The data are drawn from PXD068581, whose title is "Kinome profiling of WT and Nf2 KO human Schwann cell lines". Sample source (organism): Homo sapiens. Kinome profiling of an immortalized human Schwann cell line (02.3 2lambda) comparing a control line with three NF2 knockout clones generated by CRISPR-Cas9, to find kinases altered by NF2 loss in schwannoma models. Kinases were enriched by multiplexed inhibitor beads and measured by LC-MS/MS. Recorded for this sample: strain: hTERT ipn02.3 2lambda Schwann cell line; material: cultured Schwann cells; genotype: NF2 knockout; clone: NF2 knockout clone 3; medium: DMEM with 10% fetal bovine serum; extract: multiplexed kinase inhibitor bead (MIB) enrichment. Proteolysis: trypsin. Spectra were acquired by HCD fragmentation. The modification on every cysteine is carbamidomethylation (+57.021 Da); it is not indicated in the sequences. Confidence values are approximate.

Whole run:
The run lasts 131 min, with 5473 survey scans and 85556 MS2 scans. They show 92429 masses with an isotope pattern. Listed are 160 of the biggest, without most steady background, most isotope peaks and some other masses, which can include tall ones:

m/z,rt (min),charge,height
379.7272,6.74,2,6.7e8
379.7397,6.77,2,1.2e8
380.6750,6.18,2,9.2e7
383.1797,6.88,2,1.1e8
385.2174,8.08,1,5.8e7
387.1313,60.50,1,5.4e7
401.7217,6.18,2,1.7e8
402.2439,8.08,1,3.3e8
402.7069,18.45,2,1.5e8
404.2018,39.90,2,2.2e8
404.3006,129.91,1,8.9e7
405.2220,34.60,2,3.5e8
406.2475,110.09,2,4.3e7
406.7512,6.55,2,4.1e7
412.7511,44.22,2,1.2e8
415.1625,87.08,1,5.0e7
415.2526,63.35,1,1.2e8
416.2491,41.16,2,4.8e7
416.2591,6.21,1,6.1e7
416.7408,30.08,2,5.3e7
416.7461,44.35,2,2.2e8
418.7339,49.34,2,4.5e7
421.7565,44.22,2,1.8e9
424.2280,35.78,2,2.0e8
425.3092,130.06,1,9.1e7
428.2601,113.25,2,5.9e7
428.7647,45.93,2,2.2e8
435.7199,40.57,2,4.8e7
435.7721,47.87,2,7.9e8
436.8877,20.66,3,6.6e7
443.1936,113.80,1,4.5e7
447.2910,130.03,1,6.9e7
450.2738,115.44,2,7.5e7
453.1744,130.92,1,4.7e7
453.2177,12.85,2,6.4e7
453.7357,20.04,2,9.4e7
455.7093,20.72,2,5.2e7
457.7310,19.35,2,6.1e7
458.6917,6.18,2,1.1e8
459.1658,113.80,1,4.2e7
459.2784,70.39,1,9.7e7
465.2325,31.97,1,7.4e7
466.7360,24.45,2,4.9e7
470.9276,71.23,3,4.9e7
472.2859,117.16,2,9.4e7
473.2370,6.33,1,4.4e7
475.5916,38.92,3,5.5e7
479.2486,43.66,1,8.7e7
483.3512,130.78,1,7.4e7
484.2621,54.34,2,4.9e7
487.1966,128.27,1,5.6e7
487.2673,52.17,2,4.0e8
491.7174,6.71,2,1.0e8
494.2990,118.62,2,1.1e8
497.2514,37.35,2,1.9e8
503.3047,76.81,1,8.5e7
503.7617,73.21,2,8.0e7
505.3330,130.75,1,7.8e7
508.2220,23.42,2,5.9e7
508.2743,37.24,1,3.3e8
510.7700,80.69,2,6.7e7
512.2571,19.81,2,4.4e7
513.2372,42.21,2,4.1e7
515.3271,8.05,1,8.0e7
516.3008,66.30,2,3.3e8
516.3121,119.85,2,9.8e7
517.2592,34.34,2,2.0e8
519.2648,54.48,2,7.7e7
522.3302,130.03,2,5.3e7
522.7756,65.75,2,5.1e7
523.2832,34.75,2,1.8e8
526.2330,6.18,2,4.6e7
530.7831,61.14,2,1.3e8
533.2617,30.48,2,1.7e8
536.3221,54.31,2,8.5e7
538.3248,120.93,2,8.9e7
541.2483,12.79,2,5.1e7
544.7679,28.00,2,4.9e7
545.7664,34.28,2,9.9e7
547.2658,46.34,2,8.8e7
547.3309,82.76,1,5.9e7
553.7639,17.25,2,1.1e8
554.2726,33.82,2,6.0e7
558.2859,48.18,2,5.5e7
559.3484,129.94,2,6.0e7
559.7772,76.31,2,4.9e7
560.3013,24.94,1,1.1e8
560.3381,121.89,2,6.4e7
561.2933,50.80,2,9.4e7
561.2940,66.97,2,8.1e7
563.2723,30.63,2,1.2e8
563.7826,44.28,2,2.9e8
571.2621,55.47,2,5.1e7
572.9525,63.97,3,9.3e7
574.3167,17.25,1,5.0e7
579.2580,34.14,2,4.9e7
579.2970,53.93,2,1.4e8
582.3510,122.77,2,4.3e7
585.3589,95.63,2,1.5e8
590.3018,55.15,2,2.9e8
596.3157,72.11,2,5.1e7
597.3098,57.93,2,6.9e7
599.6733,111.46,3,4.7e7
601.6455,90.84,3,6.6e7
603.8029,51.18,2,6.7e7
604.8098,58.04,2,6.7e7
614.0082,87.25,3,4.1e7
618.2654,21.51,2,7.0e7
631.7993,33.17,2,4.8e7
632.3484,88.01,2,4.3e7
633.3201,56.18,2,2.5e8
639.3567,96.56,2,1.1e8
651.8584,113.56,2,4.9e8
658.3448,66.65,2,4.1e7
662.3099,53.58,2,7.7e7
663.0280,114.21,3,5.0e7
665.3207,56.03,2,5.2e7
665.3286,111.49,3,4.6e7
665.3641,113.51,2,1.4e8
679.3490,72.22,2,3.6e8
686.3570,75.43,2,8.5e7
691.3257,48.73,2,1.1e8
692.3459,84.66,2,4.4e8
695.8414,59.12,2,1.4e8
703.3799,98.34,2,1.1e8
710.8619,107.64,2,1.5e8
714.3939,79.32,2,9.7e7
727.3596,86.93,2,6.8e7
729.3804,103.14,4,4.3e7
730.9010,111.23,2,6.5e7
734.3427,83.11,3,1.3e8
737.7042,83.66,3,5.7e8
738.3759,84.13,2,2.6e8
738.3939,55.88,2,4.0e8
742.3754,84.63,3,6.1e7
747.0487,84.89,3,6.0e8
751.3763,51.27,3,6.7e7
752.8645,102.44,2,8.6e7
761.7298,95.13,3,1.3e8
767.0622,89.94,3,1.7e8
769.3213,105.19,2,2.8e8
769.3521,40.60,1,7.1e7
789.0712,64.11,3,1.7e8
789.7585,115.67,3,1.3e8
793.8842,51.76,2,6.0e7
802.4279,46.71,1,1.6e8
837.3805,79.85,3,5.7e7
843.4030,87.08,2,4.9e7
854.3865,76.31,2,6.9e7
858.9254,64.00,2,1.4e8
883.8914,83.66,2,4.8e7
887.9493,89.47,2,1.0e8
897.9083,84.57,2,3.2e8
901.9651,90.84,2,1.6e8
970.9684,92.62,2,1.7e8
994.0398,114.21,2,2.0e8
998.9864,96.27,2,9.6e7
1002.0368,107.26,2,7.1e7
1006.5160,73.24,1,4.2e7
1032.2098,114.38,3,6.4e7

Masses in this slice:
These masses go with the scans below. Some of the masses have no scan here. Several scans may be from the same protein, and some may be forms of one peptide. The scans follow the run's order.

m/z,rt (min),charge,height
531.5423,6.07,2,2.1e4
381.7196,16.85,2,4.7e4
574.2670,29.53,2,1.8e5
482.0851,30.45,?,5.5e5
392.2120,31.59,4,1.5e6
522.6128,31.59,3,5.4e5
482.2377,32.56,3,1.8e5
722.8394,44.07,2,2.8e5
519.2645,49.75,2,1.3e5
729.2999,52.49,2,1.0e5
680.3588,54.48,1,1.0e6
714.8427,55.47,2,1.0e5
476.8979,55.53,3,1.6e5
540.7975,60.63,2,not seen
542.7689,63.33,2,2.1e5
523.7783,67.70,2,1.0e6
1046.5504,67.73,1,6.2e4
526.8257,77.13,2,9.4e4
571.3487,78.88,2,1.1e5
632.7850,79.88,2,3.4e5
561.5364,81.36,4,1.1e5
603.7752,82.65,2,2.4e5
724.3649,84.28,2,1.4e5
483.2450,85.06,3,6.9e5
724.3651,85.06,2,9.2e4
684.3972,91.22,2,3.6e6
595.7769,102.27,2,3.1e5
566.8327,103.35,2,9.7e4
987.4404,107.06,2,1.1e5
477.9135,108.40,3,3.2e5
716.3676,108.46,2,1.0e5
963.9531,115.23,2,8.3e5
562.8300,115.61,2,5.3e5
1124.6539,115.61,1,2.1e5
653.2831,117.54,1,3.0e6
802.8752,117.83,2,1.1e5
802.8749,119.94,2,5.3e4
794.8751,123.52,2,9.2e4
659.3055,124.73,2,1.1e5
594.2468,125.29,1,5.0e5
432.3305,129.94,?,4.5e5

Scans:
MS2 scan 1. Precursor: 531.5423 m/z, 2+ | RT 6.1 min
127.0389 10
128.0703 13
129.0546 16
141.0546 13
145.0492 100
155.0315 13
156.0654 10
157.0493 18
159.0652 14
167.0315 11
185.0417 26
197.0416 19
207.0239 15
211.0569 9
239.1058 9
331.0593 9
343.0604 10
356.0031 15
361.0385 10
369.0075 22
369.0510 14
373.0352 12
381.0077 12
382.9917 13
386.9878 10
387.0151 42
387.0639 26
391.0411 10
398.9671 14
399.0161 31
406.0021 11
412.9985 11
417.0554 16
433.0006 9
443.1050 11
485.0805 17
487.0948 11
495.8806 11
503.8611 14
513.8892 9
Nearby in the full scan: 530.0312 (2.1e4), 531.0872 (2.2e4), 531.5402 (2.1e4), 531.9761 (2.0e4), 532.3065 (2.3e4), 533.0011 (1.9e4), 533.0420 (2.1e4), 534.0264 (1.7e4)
Ions assigned: none
Shortlist: no confident match

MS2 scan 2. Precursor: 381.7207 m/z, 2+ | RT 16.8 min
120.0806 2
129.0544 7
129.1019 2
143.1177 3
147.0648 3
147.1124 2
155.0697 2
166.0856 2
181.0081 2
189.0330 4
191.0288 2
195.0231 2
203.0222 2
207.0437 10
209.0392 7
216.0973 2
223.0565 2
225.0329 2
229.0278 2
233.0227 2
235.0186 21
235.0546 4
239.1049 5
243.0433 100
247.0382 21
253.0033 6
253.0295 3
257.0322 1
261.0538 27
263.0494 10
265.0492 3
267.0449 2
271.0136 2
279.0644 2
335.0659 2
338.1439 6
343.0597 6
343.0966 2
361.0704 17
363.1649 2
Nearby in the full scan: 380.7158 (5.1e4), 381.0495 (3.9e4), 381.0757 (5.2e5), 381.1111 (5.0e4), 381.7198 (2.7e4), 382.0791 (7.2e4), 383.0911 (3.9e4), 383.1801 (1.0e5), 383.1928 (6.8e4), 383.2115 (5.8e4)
Ions assigned:
ion	m/z
y1-H2O+	129.10
y1+	147.11
Shortlist:
- SSTLINK	60%
From: Kinetochore-associated protein 1 (KNTC1, P50748), if the peptide is right

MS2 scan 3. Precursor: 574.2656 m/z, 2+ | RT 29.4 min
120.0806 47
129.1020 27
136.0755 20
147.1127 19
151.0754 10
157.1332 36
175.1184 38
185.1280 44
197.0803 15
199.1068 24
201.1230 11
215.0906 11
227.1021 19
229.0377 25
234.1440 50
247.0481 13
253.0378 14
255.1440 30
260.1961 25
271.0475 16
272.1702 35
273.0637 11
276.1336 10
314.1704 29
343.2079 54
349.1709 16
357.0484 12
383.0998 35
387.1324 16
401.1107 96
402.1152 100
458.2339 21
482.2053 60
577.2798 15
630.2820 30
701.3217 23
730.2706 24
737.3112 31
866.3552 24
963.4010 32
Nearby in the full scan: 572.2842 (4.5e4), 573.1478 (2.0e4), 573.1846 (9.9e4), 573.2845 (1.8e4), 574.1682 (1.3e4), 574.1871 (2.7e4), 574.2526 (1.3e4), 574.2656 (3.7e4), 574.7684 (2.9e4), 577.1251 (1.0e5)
Ions assigned:
ion	m/z
y1-H2O+	129.10
y1+	147.11
a2+	157.13
b2+	185.13
y2+	234.14
y3+	349.17
int PEC	387.13
y8++	482.21
y5+	577.28
int PECVED	730.27
y6+	737.31
y7+	866.36
y8+	963.40
Shortlist:
- IAPECVEDSK	99%
From: Tyrosine-protein kinase JAK1 (JAK1, P23458)

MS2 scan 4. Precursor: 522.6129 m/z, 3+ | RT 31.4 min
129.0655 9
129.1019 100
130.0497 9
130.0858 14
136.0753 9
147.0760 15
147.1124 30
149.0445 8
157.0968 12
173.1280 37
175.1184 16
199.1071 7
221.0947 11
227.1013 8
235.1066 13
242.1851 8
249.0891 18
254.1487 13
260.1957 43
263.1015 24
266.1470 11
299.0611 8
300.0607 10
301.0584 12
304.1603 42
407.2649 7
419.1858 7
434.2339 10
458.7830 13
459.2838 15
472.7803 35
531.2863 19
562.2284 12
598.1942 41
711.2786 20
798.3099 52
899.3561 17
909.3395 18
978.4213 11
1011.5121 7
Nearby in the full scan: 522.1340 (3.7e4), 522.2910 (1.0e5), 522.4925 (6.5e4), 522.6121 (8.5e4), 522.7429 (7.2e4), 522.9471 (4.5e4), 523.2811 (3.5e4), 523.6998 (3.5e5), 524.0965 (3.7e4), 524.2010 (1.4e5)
Ions assigned:
ion	m/z
y1-H2O+	129.10
y1-NH3+	130.09
y1+	147.11
a2+	173.13
y2-H2O+	242.19
y2+	260.20
y8++	434.23
y10+	1011.51
Shortlist:
- SLKPESGGNHIADLK	90%
From: Tyrosine-protein kinase JAK1 (JAK1, P23458)

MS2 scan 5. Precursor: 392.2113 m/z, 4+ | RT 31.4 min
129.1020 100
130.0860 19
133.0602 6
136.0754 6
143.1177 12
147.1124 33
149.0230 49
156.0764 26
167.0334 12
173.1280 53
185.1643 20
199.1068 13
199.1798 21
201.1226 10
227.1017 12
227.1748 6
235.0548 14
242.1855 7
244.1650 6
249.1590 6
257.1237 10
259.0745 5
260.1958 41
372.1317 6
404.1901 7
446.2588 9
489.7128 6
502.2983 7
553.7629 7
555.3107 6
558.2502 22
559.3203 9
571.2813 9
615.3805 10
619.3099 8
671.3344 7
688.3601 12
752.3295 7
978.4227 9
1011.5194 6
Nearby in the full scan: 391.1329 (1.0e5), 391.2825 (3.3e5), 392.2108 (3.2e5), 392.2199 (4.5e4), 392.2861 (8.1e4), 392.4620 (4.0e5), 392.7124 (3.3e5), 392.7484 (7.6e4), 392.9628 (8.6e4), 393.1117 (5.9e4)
The same neutral mass as scan 4, in a different charge state and at about the same time. Shared peaks include scan 4's y1+, y2+ and y10+.
Ions assigned:
ion	m/z
y1-H2O+	129.10
y1-NH3+	130.09
y1+	147.11
a2+	173.13
b2+	201.12
y2-H2O+	242.19
y2+	260.20
y4+	446.26
b5+	555.31
y12++	619.31
y10+	1011.52
Shortlist:
- SLKPESGGNHIADLK	90%
From: Tyrosine-protein kinase JAK1 (JAK1, P23458)

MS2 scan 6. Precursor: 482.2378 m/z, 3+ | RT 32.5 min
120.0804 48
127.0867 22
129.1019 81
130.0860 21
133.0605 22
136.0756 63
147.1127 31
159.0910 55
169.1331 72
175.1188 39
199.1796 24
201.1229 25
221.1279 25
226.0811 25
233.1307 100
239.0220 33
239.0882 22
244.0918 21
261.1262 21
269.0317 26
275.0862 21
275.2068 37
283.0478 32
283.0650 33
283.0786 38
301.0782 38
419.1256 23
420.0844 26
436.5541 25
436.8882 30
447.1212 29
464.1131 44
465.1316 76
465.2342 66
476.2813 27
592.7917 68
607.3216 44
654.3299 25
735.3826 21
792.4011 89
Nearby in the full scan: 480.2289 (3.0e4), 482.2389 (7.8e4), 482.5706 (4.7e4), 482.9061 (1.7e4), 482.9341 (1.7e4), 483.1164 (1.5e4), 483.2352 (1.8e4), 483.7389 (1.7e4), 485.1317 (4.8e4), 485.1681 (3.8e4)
Ions assigned:
ion	m/z
y1+	175.12
a2+	233.13
b2+	261.13
y8++	465.23
y4+	476.28
y11++	592.79
y5+	607.32
y6+	735.38
y7+	792.40
Shortlist:
- M[Oxidation]IGPTHGQMTVTR	99%
From: Tyrosine-protein kinase JAK1 (JAK1, P23458)

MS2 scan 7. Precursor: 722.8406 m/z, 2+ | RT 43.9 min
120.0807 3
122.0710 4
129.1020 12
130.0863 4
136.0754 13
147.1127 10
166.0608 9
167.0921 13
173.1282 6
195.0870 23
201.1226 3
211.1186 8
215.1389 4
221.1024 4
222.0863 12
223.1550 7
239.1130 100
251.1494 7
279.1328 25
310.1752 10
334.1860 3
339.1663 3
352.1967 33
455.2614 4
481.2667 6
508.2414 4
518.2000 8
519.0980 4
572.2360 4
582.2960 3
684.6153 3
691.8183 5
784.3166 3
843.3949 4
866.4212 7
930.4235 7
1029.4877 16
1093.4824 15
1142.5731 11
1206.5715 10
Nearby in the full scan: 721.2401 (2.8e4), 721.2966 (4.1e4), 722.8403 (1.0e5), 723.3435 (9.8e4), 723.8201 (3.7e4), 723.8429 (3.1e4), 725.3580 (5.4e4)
Ions assigned:
ion	m/z
y1-H2O+	129.10
y1-NH3+	130.09
immonium Y	136.08
y1+	147.11
a2+	211.12
int TL	215.14
b2-H2O+	221.10
int HI-CO	223.16
b2+	239.11
int HI	251.15
y2+	310.18
b3-H2O+	334.19
b3+	352.20
y4-CH4SO+	508.24
y4+	572.24
y7+	843.39
y8-CH4SO+	866.42
y8+	930.42
y9-CH4SO+	1029.49
y9+	1093.48
y10-CH4SO+	1142.57
y10+	1206.57
Shortlist:
- THIYSGTLM[Oxidation]DYK	99%
From: Tyrosine-protein kinase JAK1 (JAK1, P23458)

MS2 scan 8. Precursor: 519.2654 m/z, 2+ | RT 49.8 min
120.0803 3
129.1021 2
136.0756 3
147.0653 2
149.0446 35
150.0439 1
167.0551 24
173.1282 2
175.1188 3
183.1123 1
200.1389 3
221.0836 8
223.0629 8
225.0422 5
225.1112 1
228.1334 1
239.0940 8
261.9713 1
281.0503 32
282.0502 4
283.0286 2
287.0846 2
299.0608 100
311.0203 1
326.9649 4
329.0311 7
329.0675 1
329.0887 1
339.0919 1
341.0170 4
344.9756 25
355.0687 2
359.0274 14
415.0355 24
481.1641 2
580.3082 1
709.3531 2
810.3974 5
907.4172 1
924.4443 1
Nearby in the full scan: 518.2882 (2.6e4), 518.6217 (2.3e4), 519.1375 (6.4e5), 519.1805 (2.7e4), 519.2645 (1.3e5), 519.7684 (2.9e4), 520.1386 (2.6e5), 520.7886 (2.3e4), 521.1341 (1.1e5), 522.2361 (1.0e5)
Ions assigned:
ion	m/z
immonium Y	136.08
y1+	175.12
a2+	200.14
b2+	228.13
y4+	580.31
y5+	709.35
y6+	810.40
y7-NH3+	907.42
y7+	924.44
Shortlist:
- LNTEEYLR	90%
From: Kinetochore-associated protein 1 (KNTC1, P50748)

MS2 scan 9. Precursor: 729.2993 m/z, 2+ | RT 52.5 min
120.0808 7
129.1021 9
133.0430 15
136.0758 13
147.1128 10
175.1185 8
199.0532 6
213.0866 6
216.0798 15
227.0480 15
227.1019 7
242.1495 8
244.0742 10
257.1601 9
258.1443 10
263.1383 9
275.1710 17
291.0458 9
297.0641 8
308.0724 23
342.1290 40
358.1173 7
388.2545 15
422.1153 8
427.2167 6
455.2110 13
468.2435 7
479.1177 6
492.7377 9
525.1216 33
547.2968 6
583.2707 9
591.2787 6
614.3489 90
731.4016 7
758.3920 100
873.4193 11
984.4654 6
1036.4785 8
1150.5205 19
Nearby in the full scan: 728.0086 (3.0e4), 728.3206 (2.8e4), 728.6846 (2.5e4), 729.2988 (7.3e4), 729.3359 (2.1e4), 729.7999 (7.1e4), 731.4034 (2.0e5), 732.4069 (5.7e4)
Ions assigned:
ion	m/z
immonium F	120.08
a1+	133.04
immonium Y	136.08
b2-CH4SO+	244.07
y2+	263.14
b2+	308.07
b3-CH4SO+	358.12
b3+	422.12
y4+	547.30
y6+	758.39
y7+	873.42
y8+	1036.48
y9+	1150.52
Shortlist:
- CM[Oxidation]NYDPNQRPF	99%
From: Tyrosine-protein kinase JAK1 (JAK1, P23458)

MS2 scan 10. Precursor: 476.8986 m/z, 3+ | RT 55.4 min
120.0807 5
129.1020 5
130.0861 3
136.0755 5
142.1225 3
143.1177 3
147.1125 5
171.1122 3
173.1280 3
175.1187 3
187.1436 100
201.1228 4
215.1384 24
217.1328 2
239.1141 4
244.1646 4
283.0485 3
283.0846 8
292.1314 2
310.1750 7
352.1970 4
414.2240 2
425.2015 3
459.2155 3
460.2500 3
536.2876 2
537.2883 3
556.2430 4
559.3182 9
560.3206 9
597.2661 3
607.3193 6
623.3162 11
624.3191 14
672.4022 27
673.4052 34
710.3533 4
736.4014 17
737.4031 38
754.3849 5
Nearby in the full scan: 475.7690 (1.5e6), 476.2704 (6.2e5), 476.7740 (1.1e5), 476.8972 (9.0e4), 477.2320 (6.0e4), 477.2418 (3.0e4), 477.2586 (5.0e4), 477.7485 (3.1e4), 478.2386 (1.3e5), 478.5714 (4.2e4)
Compared with scan 7, the neutral mass is about 15.99 Da lighter. Recurring here: that scan's b2+, b3+, y1+ and y2+. Shifted by that mass: scan 7's y4+ to 556.24.
Ions assigned:
ion	m/z
y1-H2O+	129.10
y1-NH3+	130.09
immonium Y	136.08
y1+	147.11
b2+	239.11
y2+	310.18
b3+	352.20
y3+	425.20
y4+	556.24
Shortlist:
- THIYSGTLMDYK	90%
From: Tyrosine-protein kinase JAK1 (JAK1, P23458)

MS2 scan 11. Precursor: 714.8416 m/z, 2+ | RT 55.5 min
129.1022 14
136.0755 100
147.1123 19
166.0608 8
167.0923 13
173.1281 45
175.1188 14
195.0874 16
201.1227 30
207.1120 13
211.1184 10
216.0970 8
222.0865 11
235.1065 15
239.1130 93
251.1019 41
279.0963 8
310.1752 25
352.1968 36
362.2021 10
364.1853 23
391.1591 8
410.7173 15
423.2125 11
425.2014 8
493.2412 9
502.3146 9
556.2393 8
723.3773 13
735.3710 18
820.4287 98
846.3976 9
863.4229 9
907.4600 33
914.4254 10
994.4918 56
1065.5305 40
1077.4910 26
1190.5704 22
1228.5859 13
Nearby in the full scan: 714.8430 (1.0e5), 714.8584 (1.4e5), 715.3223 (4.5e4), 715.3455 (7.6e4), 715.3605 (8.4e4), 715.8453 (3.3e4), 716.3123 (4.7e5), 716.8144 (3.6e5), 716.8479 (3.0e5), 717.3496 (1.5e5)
The same neutral mass as scan 10, in a different charge state and at about the same time. Recurring here: scan 10's b2+, b3+, y1+, y2+, y3+ and y4+.
Ions assigned:
ion	m/z
y1-H2O+	129.10
immonium Y	136.08
y1+	147.11
a2+	211.12
b2+	239.11
y2+	310.18
b3+	352.20
int IYS	364.19
y3+	425.20
y4+	556.24
y8+	914.43
y9+	1077.49
y10+	1190.57
Shortlist:
- THIYSGTLMDYK	99%
From: Tyrosine-protein kinase JAK1 (JAK1, P23458)

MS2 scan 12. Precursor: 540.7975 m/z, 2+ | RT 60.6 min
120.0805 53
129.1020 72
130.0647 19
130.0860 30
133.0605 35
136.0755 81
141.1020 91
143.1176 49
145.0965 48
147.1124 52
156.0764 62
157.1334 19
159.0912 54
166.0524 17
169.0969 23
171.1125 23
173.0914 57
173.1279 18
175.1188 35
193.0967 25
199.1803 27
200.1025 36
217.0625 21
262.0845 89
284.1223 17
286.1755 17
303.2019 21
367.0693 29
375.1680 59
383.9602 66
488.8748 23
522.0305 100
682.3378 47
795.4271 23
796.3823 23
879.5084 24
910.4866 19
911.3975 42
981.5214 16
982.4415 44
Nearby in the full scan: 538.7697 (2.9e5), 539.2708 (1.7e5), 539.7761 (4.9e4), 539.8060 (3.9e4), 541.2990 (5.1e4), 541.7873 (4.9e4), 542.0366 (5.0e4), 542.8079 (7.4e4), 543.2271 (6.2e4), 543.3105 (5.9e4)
Ions assigned:
ion	m/z
y1-H2O+	129.10
y1-NH3+	130.09
immonium Y	136.08
a2+	145.10
y1+	147.11
b2+	173.09
b3+	286.18
y6+	682.34
y7+	795.43
Shortlist:
- TALIYSDGLK	90%
From: Kinetochore-associated protein 1 (KNTC1, P50748)

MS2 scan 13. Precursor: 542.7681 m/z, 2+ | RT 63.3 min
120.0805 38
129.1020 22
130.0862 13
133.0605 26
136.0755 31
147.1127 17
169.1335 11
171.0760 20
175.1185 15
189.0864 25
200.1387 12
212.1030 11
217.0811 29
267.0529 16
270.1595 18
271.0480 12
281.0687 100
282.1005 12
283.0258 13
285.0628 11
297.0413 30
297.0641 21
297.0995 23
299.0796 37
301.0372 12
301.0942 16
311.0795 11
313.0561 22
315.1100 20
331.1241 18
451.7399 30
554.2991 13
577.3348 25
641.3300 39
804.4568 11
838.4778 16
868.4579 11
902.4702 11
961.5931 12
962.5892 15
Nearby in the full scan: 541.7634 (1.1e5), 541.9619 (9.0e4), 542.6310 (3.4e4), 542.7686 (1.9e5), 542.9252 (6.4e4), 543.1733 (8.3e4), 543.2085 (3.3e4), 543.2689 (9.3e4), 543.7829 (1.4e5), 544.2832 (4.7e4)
Ions assigned:
ion	m/z
immonium F	120.08
y1-H2O+	129.10
y1-NH3+	130.09
y1+	147.11
a2+	189.09
b2+	217.08
b3+	331.12
y4+	554.30
y5-CH4SO+	577.33
y5+	641.33
y7-CH4SO+	804.46
y7+	868.46
Shortlist:
- TDNISFM[Oxidation]LK	99%
From: Tyrosine-protein kinase JAK1 (JAK1, P23458)

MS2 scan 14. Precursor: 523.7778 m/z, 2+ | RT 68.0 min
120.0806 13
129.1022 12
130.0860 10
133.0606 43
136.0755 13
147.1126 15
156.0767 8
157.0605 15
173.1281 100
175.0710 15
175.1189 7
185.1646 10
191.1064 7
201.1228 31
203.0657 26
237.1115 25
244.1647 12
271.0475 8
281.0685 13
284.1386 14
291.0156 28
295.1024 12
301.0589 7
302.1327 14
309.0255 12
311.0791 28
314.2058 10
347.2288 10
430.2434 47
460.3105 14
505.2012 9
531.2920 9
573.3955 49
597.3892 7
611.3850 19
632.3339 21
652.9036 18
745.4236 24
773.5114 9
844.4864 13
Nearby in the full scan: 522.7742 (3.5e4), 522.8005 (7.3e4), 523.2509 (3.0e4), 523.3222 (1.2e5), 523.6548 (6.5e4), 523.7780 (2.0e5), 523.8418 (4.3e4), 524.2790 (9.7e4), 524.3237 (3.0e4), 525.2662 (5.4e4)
Ions assigned:
ion	m/z
y1-H2O+	129.10
y1-NH3+	130.09
y1+	147.11
a2+	175.07
b2+	203.07
b3+	302.13
int VLT	314.21
y3+	430.24
y4+	531.29
y5+	632.33
y6+	745.42
y7+	844.49
Shortlist:
- SDVLTTPWK	99%
From: Tyrosine-protein kinase JAK1 (JAK1, P23458)

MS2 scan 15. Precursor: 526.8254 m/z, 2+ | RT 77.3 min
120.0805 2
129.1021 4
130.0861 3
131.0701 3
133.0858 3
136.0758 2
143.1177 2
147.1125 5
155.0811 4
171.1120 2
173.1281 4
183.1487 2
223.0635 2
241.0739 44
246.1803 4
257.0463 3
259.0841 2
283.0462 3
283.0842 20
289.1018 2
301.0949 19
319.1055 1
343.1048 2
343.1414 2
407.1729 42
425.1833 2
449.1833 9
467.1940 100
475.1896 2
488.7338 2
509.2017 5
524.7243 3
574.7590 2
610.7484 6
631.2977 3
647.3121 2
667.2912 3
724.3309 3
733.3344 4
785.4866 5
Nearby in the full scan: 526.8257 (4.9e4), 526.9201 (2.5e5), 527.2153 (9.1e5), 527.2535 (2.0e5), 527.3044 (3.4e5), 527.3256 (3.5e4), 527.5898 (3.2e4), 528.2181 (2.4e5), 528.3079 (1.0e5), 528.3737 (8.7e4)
Ions assigned:
ion	m/z
b2+	155.08
y7+	785.49
Shortlist:
- PGIPITVLSR	35%
From: Tyrosine-protein kinase JAK1 (JAK1, P23458), if the peptide is right

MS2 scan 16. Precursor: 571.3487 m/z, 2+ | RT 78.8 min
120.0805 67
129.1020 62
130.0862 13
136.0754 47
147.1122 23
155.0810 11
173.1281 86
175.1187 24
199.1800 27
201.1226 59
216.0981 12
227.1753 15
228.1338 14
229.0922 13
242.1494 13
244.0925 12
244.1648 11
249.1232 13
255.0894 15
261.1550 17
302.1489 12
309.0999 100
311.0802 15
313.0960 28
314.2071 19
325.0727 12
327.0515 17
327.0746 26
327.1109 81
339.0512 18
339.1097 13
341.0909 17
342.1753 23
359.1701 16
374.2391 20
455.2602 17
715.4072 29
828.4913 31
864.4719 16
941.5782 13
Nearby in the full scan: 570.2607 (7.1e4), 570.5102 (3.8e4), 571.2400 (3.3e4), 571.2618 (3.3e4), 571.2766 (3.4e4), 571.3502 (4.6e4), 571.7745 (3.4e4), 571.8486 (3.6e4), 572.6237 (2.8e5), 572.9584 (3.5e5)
Ions assigned:
ion	m/z
y1-H2O+	129.10
y1-NH3+	130.09
y1+	147.11
a2+	173.13
b2+	201.12
y2+	261.16
b3+	314.21
int LNN	342.18
y3+	374.24
int ILNN	455.26
y6+	715.41
y7+	828.49
y8+	941.58
Shortlist:
- SLILNNIINK	99%
From: Kinetochore-associated protein 1 (KNTC1, P50748)

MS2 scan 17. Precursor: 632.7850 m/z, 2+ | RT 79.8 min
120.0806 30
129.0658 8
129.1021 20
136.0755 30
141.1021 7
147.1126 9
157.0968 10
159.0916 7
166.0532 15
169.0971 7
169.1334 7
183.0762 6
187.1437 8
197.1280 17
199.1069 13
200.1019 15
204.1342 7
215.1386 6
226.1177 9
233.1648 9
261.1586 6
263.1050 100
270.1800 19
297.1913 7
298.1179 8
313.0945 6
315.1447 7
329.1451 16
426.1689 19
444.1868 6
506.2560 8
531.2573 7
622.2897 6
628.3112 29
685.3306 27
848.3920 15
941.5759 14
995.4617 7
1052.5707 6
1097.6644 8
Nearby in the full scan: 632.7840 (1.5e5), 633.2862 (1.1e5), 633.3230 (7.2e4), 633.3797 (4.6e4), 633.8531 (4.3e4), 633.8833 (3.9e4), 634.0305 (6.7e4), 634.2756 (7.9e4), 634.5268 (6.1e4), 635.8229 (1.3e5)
Ions assigned:
ion	m/z
immonium Y	136.08
immonium W	159.09
y1+	166.05
b2-NH3+	183.08
y2-CH4SO+	199.11
b2+	200.10
y2+	263.11
b3+	329.15
y3+	426.17
int QEW	444.19
y5+	622.29
Shortlist:
- AQEWQPVYPM[Oxidation]	99%
From: Tyrosine-protein kinase JAK1 (JAK1, P23458)

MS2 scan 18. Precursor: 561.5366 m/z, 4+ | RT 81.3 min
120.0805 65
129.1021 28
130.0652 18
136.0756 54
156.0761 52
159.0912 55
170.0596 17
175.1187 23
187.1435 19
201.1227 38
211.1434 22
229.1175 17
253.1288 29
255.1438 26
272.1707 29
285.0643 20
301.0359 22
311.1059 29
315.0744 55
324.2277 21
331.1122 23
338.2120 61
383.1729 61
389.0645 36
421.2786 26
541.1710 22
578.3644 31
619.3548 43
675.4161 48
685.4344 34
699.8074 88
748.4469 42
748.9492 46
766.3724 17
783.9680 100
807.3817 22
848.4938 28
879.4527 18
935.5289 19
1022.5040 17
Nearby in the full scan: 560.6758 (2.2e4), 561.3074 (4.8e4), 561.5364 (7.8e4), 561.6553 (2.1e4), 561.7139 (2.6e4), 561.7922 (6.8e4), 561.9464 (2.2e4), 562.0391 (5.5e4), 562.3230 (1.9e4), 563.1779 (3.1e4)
Ions assigned:
ion	m/z
immonium Y	136.08
y1+	156.08
a2+	187.14
y2+	255.14
int PLI	324.23
y6++	338.21
int PPLI	421.28
y5+	578.36
y6+	675.42
b12++	699.81
b9+	1022.50
Shortlist:
- LTADAHHYLCTDVAPPLIVH	90%
From: Tyrosine-protein kinase JAK1 (JAK1, P23458)

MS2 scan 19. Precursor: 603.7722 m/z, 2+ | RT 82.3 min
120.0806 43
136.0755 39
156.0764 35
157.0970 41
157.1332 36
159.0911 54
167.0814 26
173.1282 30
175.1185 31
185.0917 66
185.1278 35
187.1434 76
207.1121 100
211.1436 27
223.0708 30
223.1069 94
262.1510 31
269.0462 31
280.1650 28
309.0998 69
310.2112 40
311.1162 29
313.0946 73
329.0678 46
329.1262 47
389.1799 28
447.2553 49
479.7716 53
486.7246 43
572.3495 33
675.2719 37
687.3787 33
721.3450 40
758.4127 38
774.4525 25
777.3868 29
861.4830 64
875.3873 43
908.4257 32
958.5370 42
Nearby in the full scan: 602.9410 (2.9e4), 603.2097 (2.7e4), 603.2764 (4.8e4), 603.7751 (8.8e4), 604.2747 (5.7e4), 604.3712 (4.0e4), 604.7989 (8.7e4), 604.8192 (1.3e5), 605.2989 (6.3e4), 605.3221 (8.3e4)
Ions assigned:
ion	m/z
immonium F	120.08
y1+	156.08
a2+	207.11
y9++	486.72
y6+	675.27
y8+	875.39
Shortlist:
- SFPSLGDLM[Oxidation]SH	65%
From: Tyrosine-protein kinase JAK1 (JAK1, P23458), if the peptide is right

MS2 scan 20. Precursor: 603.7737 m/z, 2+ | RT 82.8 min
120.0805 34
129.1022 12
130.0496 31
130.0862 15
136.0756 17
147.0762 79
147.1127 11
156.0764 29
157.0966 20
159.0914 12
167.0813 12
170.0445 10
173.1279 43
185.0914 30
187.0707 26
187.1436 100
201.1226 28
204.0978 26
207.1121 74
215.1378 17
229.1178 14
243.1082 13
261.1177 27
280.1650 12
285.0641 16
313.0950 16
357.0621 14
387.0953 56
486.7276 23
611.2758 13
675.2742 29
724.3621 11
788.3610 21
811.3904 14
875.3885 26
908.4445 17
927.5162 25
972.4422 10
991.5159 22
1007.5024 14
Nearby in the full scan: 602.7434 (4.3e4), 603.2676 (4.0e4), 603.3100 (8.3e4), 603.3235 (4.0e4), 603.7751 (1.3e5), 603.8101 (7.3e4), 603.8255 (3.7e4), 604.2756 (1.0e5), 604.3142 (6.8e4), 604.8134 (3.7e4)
Ions assigned:
ion	m/z
immonium F	120.08
y1+	156.08
a2+	207.11
y2+	243.11
y9++	486.73
y6-CH4SO+	611.28
y6+	675.27
y7-CH4SO+	724.36
y7+	788.36
y8-CH4SO+	811.39
y8+	875.39
y9-CH4SO+	908.44
y9+	972.44
Shortlist:
- SFPSLGDLM[Oxidation]SH	99%
From: Tyrosine-protein kinase JAK1 (JAK1, P23458)

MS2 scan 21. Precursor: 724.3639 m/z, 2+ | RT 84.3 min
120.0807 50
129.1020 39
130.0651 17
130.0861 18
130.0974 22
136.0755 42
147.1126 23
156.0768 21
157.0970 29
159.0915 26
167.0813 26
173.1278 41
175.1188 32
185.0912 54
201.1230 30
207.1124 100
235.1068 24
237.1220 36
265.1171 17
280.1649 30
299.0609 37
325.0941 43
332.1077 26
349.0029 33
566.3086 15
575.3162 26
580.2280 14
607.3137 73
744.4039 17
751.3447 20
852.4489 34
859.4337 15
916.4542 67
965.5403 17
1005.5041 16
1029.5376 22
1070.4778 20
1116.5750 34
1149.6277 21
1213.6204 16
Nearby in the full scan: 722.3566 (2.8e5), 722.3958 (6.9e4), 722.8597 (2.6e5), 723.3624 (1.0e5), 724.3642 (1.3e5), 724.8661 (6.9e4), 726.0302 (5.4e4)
Compared with scan 20, the neutral mass is about 241.18 Da heavier. Moved by the same mass, divided by the ion's charge: scan 20's y6+ to 916.45 (y8+ here), y7+ to 1029.54 (y9+ here), y8+ to 1116.58 (y10+ here), y9+ to 1213.62 (y11+ here), y9++ to 607.31 (y11++ here).
Ions assigned:
ion	m/z
immonium F	120.08
y1-H2O+	129.10
y1-NH3+	130.09
y1+	147.11
a2+	207.11
b2+	235.11
y11-CH4SO++	575.32
y11++	607.31
y6+	744.40
y7+	859.43
y8+	916.45
y9-CH4SO+	965.54
y9+	1029.54
y10+	1116.58
y11-CH4SO+	1149.63
y11+	1213.62
Shortlist:
- SFPSLGDLM[Oxidation]SHLK	99%
From: Tyrosine-protein kinase JAK1 (JAK1, P23458)

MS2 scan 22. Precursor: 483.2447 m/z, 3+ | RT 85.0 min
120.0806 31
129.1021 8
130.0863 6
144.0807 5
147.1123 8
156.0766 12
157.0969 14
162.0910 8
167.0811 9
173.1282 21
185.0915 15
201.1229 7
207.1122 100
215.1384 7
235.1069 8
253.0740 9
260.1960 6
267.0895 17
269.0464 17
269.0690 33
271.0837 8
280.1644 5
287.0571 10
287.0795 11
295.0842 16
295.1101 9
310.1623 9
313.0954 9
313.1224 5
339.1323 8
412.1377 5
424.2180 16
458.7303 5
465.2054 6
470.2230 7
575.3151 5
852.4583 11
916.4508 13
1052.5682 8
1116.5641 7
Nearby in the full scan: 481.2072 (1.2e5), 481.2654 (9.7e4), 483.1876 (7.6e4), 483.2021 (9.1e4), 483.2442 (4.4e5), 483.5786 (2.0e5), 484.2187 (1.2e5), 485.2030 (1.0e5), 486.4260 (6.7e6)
Same neutral mass as scan 21, at another charge. The peaks in common include that scan's b2+, y1+, y8+ and y10+.
Ions assigned:
ion	m/z
immonium F	120.08
y1-H2O+	129.10
y1-NH3+	130.09
y1+	147.11
a2+	207.11
b2+	235.11
y2+	260.20
y8++	458.73
int PSLGD	470.22
y8-CH4SO+	852.46
y8+	916.45
y10-CH4SO+	1052.57
y10+	1116.56
Shortlist:
- SFPSLGDLM[Oxidation]SHLK	90%
From: Tyrosine-protein kinase JAK1 (JAK1, P23458)

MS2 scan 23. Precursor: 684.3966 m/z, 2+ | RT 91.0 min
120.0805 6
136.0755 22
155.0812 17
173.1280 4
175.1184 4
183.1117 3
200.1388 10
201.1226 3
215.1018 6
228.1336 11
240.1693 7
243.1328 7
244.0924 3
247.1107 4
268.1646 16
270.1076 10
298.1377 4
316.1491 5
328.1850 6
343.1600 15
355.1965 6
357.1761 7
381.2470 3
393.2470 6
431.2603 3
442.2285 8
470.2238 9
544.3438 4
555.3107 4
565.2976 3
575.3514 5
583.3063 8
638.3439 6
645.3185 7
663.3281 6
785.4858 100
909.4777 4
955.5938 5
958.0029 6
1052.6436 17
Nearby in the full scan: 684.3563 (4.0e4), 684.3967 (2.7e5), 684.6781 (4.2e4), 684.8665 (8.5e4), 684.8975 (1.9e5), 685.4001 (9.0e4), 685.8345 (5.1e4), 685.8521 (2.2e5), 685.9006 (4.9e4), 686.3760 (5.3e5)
Ions assigned:
ion	m/z
int PG	155.08
a2+	173.13
y1+	175.12
b2-H2O+	183.11
b2+	201.12
int PGI	268.16
int DPG	270.11
b3-H2O+	298.14
b3+	316.15
int GIPI	381.25
y7++	393.25
a5+	442.23
b5+	470.22
a6+	555.31
b6-H2O+	565.30
y5+	575.35
b6+	583.31
y7+	785.49
y9+	955.59
y10+	1052.64
Shortlist:
- LSDPGIPITVLSR	99%
From: Tyrosine-protein kinase JAK1 (JAK1, P23458)

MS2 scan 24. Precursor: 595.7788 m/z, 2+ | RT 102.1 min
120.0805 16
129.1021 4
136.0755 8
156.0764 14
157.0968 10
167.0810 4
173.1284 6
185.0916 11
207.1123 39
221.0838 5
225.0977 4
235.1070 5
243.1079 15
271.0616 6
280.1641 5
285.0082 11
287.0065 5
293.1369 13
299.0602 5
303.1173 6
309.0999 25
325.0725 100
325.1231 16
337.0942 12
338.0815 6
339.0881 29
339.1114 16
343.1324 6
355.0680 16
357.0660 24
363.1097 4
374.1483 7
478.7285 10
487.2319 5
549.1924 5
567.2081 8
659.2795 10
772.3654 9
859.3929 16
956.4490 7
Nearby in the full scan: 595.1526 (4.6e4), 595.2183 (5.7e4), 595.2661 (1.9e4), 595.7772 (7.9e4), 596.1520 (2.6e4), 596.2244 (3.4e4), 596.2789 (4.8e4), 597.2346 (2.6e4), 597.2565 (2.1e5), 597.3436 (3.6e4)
Compared with scan 20, the neutral mass is about 15.99 Da lighter. Shared peaks include scan 20's y1+ and y2+. Shifted by that mass, divided by the ion's charge: scan 20's y6+ to 659.28, y7+ to 772.37, y8+ to 859.39, y9+ to 956.45, y9++ to 478.73.
Ions assigned:
ion	m/z
immonium F	120.08
y1+	156.08
a2+	207.11
y2-H2O+	225.10
b2+	235.11
y2+	243.11
y3+	374.15
y9++	478.73
y4+	487.23
y6+	659.28
y7+	772.37
y8+	859.39
y9+	956.45
Shortlist:
- SFPSLGDLMSH	99%
From: Tyrosine-protein kinase JAK1 (JAK1, P23458)

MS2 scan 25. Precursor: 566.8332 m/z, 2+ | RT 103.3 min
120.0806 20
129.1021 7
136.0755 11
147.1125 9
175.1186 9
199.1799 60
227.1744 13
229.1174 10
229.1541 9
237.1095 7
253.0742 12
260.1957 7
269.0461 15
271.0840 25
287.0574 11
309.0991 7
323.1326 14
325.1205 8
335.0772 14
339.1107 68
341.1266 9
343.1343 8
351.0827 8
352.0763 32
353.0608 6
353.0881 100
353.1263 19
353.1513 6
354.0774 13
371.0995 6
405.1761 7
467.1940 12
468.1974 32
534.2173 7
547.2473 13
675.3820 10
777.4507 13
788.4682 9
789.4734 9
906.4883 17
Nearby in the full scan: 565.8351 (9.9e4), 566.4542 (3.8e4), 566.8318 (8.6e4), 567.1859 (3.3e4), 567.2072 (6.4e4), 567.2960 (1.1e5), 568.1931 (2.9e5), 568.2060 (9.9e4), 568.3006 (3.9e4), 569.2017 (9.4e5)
Ions assigned:
ion	m/z
immonium F	120.08
y1-H2O+	129.10
y1+	147.11
a2+	199.18
b2+	227.17
y2+	260.20
int GFEA	405.18
y7+	777.45
y8+	906.49
Shortlist:
- LIEGFEALLK	75%
From: Tyrosine-protein kinase JAK1 (JAK1, P23458), if the peptide is right

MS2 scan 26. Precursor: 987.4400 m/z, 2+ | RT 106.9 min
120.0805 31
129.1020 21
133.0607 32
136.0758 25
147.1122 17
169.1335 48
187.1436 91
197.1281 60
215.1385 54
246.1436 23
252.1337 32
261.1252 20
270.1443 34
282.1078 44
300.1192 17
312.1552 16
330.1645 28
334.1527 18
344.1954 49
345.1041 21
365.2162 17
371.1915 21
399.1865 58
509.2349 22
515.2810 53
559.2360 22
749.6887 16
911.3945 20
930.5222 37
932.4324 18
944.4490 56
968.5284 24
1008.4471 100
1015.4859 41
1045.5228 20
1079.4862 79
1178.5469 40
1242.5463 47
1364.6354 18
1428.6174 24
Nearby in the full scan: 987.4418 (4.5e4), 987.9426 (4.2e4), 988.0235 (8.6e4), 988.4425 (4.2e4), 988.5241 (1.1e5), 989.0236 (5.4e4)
Ions assigned:
ion	m/z
immonium F	120.08
y1-H2O+	129.10
immonium Y	136.08
y1+	147.11
b3-H2O+	282.11
b3+	300.12
y3-H2O+	344.20
a4+	371.19
b4+	399.19
y4+	509.23
y7+	911.39
y8-CH4SO+	944.45
y8+	1008.45
y9-CH4SO+	1015.49
y9+	1079.49
y10-CH4SO+	1178.55
y10+	1242.55
y11-CH4SO+	1364.64
y11+	1428.62
Shortlist:
- DSPVFWYAPECLM[Oxidation]QSK	99%
From: Tyrosine-protein kinase JAK1 (JAK1, P23458)

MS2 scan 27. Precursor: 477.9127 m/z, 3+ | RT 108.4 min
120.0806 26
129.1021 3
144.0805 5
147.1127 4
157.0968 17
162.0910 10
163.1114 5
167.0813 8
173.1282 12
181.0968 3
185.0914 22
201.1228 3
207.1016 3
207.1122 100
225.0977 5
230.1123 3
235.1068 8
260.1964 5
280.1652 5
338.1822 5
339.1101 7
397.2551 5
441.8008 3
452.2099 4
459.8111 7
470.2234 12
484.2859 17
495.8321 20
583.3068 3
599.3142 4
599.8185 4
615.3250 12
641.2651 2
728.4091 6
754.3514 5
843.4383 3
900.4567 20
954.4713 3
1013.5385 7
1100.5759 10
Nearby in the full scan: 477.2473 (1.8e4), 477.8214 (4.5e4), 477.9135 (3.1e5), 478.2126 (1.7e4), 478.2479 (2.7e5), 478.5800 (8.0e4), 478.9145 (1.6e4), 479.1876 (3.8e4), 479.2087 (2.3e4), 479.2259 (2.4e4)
Relative to scan 22, this peptide measures about 16.00 Da lighter. The peaks in common include that scan's b2+, y1+ and y2+. Moved by the same mass: scan 22's y8+ to 900.46, y10+ to 1100.58.
Ions assigned:
ion	m/z
immonium F	120.08
y1-H2O+	129.10
y1+	147.11
int PS-CO	157.10
int PS-H2O	167.08
int SL-CO	173.13
int PS	185.09
int SL	201.12
a2+	207.11
int SH	225.10
b2+	235.11
y2+	260.20
int SHL	338.18
y3+	397.26
int PSLGD	470.22
y4+	484.29
int PSLGDL	583.31
y11++	599.31
y11++ isotope	599.82
y5+	615.33
y6+	728.41
y7+	843.44
y8+	900.46
y9+	1013.54
y10+	1100.58
Shortlist:
- SFPSLGDLMSHLK	99%
From: Tyrosine-protein kinase JAK1 (JAK1, P23458)

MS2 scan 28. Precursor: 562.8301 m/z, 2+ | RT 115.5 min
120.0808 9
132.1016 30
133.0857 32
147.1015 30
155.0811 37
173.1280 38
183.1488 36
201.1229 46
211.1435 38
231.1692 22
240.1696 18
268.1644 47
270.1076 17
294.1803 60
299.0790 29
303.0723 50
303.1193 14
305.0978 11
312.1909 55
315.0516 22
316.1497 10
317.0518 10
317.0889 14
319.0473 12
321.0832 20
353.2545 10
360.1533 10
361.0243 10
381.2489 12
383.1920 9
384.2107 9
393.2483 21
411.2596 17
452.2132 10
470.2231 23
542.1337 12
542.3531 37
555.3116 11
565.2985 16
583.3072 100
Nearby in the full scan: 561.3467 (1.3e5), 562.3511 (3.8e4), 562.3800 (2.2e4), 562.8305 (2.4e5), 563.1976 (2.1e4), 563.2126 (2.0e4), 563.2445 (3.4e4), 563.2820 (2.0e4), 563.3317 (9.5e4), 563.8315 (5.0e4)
Compared with scan 23, this peptide measures about 243.13 Da lighter. The peaks in common include that scan's b2+, b3+, b5+ and b6+. Shifted by that mass: scan 23's y7+ to 542.35 (y5+ here).
Ions assigned:
ion	m/z
y1+	132.10
a2+	173.13
b2+	201.12
y2+	231.17
int PGI	268.16
int DPG	270.11
int PIT-H2O	294.18
int PIT	312.19
b3+	316.15
int GIPI	381.25
int DPGI	383.19
int PITV	411.26
b5-H2O+	452.21
b5+	470.22
y5+	542.35
a6+	555.31
b6-H2O+	565.30
b6+	583.31
Shortlist:
- LSDPGIPITVL	99%
From: Tyrosine-protein kinase JAK1 (JAK1, P23458)

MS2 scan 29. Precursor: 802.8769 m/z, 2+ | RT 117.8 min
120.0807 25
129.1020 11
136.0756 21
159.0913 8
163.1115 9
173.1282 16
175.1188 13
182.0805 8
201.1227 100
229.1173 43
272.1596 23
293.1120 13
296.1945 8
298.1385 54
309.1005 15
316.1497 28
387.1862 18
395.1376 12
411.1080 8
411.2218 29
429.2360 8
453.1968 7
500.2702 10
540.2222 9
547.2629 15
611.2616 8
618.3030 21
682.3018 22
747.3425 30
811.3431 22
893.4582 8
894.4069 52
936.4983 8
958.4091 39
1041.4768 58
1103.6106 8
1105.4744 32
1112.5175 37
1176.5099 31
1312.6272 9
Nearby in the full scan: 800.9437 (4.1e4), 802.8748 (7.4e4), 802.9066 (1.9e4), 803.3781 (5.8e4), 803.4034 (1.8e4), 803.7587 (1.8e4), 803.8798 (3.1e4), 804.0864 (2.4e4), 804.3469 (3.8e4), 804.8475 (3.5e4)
Ions assigned:
ion	m/z
immonium F	120.08
y1+	175.12
a2+	201.12
b2+	229.12
int SLA	272.16
b3-H2O+	298.14
b3+	316.15
b4-H2O+	411.22
b4+	429.24
y3+	453.20
b5+	500.27
y4+	540.22
y5-CH4SO+	547.26
y5+	611.26
y6-CH4SO+	618.30
y6+	682.30
y7-CH4SO+	747.34
y7+	811.34
y8-CH4SO+	894.41
y8+	958.41
y9-CH4SO+	1041.48
y9+	1105.47
y10-CH4SO+	1112.52
y10+	1176.51
y12-CH4SO+	1312.63
Shortlist:
- DISLAFFEAASMM[Oxidation]R	50%
- DISLAFFEAASM[Oxidation]MR	45%
From: Tyrosine-protein kinase JAK1 (JAK1, P23458)

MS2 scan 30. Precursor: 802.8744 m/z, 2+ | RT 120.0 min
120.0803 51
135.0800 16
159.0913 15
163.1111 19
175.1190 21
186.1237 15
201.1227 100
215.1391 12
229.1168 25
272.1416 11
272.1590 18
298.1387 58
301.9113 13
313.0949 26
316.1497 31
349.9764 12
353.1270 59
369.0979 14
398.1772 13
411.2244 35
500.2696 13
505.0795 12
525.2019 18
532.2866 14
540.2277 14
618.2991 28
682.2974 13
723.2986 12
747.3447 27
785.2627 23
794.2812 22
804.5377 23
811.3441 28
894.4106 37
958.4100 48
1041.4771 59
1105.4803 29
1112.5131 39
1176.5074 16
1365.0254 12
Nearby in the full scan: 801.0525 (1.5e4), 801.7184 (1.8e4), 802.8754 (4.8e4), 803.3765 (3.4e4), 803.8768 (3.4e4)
Ions assigned:
ion	m/z
immonium F	120.08
y1+	175.12
a2+	201.12
b2+	229.12
int SLA	272.16
b3-H2O+	298.14
b3+	316.15
b4-H2O+	411.22
b5+	500.27
y4+	540.23
y6-CH4SO+	618.30
y6+	682.30
y7-CH4SO+	747.34
y7+	811.34
y8-CH4SO+	894.41
y8+	958.41
y9-CH4SO+	1041.48
y9+	1105.48
y10-CH4SO+	1112.51
y10+	1176.51
Shortlist:
- DISLAFFEAASMM[Oxidation]R	50%
- DISLAFFEAASM[Oxidation]MR	50%
From: Tyrosine-protein kinase JAK1 (JAK1, P23458)

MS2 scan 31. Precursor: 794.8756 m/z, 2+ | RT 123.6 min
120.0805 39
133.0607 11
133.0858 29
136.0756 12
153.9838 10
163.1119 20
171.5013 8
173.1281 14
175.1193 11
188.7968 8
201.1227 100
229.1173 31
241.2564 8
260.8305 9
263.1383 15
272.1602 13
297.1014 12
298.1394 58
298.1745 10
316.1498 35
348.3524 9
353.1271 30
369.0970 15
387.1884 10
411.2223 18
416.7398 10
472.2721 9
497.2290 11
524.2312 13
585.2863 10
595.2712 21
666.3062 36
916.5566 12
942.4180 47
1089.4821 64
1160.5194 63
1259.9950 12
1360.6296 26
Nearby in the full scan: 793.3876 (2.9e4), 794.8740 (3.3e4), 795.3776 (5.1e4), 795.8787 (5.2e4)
Ions assigned:
ion	m/z
immonium F	120.08
y1+	175.12
a2+	201.12
b2+	229.12
int SLA	272.16
b3-H2O+	298.14
b3+	316.15
b4-H2O+	411.22
y4+	524.23
y5+	595.27
y6+	666.31
y8+	942.42
y9+	1089.48
y10+	1160.52
y12+	1360.63
Shortlist:
- DISLAFFEAASMMR	99%
From: Tyrosine-protein kinase JAK1 (JAK1, P23458)

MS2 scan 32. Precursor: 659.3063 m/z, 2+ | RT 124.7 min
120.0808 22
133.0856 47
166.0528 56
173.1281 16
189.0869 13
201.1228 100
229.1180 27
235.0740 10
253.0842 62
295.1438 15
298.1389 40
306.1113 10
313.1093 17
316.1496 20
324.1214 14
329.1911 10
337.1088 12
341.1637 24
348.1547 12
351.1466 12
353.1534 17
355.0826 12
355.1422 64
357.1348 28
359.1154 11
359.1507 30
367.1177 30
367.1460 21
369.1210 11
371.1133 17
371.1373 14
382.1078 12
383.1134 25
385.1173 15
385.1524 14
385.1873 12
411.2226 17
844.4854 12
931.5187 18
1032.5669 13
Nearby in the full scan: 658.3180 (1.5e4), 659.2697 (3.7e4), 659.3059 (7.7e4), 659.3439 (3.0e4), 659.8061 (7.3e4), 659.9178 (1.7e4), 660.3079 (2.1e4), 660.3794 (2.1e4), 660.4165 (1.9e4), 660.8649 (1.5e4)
Ions assigned:
ion	m/z
immonium F	120.08
y1+	166.05
y2-CH4SO+	189.09
a2+	201.12
b2+	229.12
y2-H2O+	235.07
y2+	253.08
int FF	295.14
b3-H2O+	298.14
y3-H2O+	306.11
b3+	316.15
y3+	324.12
int FEA	348.15
b4-H2O+	411.22
Shortlist:
- DISLAFFEAASM[Oxidation]	75%
From: Tyrosine-protein kinase JAK1 (JAK1, P23458), if the peptide is right

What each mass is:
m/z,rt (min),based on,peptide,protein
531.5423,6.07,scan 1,unlabelled,-
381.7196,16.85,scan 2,SSTLINK (uncertain),"KNTC1, if the peptide is right"
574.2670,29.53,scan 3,IAPECVEDSK,JAK1
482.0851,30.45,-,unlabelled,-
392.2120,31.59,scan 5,SLKPESGGNHIADLK,JAK1
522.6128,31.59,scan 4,SLKPESGGNHIADLK,JAK1
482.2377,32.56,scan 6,M[Oxidation]IGPTHGQMTVTR,JAK1
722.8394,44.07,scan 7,THIYSGTLM[Oxidation]DYK,JAK1
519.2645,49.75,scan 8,LNTEEYLR,KNTC1
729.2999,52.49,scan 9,CM[Oxidation]NYDPNQRPF,JAK1
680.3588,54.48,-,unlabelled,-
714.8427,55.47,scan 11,THIYSGTLMDYK,JAK1
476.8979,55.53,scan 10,THIYSGTLMDYK,JAK1
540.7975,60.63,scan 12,TALIYSDGLK,KNTC1
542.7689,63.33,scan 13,TDNISFM[Oxidation]LK,JAK1
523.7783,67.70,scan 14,SDVLTTPWK,JAK1
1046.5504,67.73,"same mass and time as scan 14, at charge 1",SDVLTTPWK,JAK1
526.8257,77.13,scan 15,PGIPITVLSR (only a guess),"JAK1, if the peptide is right"
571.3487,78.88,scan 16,SLILNNIINK,KNTC1
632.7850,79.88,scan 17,AQEWQPVYPM[Oxidation],JAK1
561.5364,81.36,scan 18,LTADAHHYLCTDVAPPLIVH,JAK1
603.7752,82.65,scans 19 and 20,SFPSLGDLM[Oxidation]SH,JAK1
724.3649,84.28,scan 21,SFPSLGDLM[Oxidation]SHLK,JAK1
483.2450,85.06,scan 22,SFPSLGDLM[Oxidation]SHLK,JAK1
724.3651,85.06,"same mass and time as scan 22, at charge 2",SFPSLGDLM[Oxidation]SHLK,JAK1
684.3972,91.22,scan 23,LSDPGIPITVLSR,JAK1
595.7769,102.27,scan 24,SFPSLGDLMSH,JAK1
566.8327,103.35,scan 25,LIEGFEALLK (uncertain),"JAK1, if the peptide is right"
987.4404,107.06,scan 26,DSPVFWYAPECLM[Oxidation]QSK,JAK1
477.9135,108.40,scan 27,SFPSLGDLMSHLK,JAK1
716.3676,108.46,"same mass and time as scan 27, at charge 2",SFPSLGDLMSHLK,JAK1
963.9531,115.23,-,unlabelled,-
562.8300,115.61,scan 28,LSDPGIPITVL,JAK1
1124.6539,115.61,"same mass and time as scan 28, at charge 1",LSDPGIPITVL,JAK1
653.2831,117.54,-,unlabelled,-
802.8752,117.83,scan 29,DISLAFFEAASMM[Oxidation]R (site uncertain),JAK1
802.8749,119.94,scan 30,DISLAFFEAASMM[Oxidation]R (site uncertain),JAK1
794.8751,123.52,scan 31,DISLAFFEAASMMR,JAK1
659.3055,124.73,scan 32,DISLAFFEAASM[Oxidation] (uncertain),"JAK1, if the peptide is right"
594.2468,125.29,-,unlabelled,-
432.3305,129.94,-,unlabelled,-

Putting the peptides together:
- Scans 3, 4, 5, 6, 7, 9, 10, 11, 13, 14, 17, 18, 20, 21, 22, 23, 24, 26, 27, 28, 29, 30 and 31: 15 peptides of Tyrosine-protein kinase JAK1 (JAK1, P23458). These scans cover residues 415-434, 515-527, 533-541, 561-570, 595-606, 630-643, 683-691, 737-749, 759-768, 827-837, 909-923, 1042-1057 and 1091-1103 of its 1154 residues. Scans 15, 19, 25 and 32 may belong here too.
- Scans 8, 12 and 16: 3 peptides of Kinetochore-associated protein 1 (KNTC1, P50748). These scans cover residues 504-513, 1757-1764 and 2126-2135 of its 2209 residues. Scan 2 may belong here too.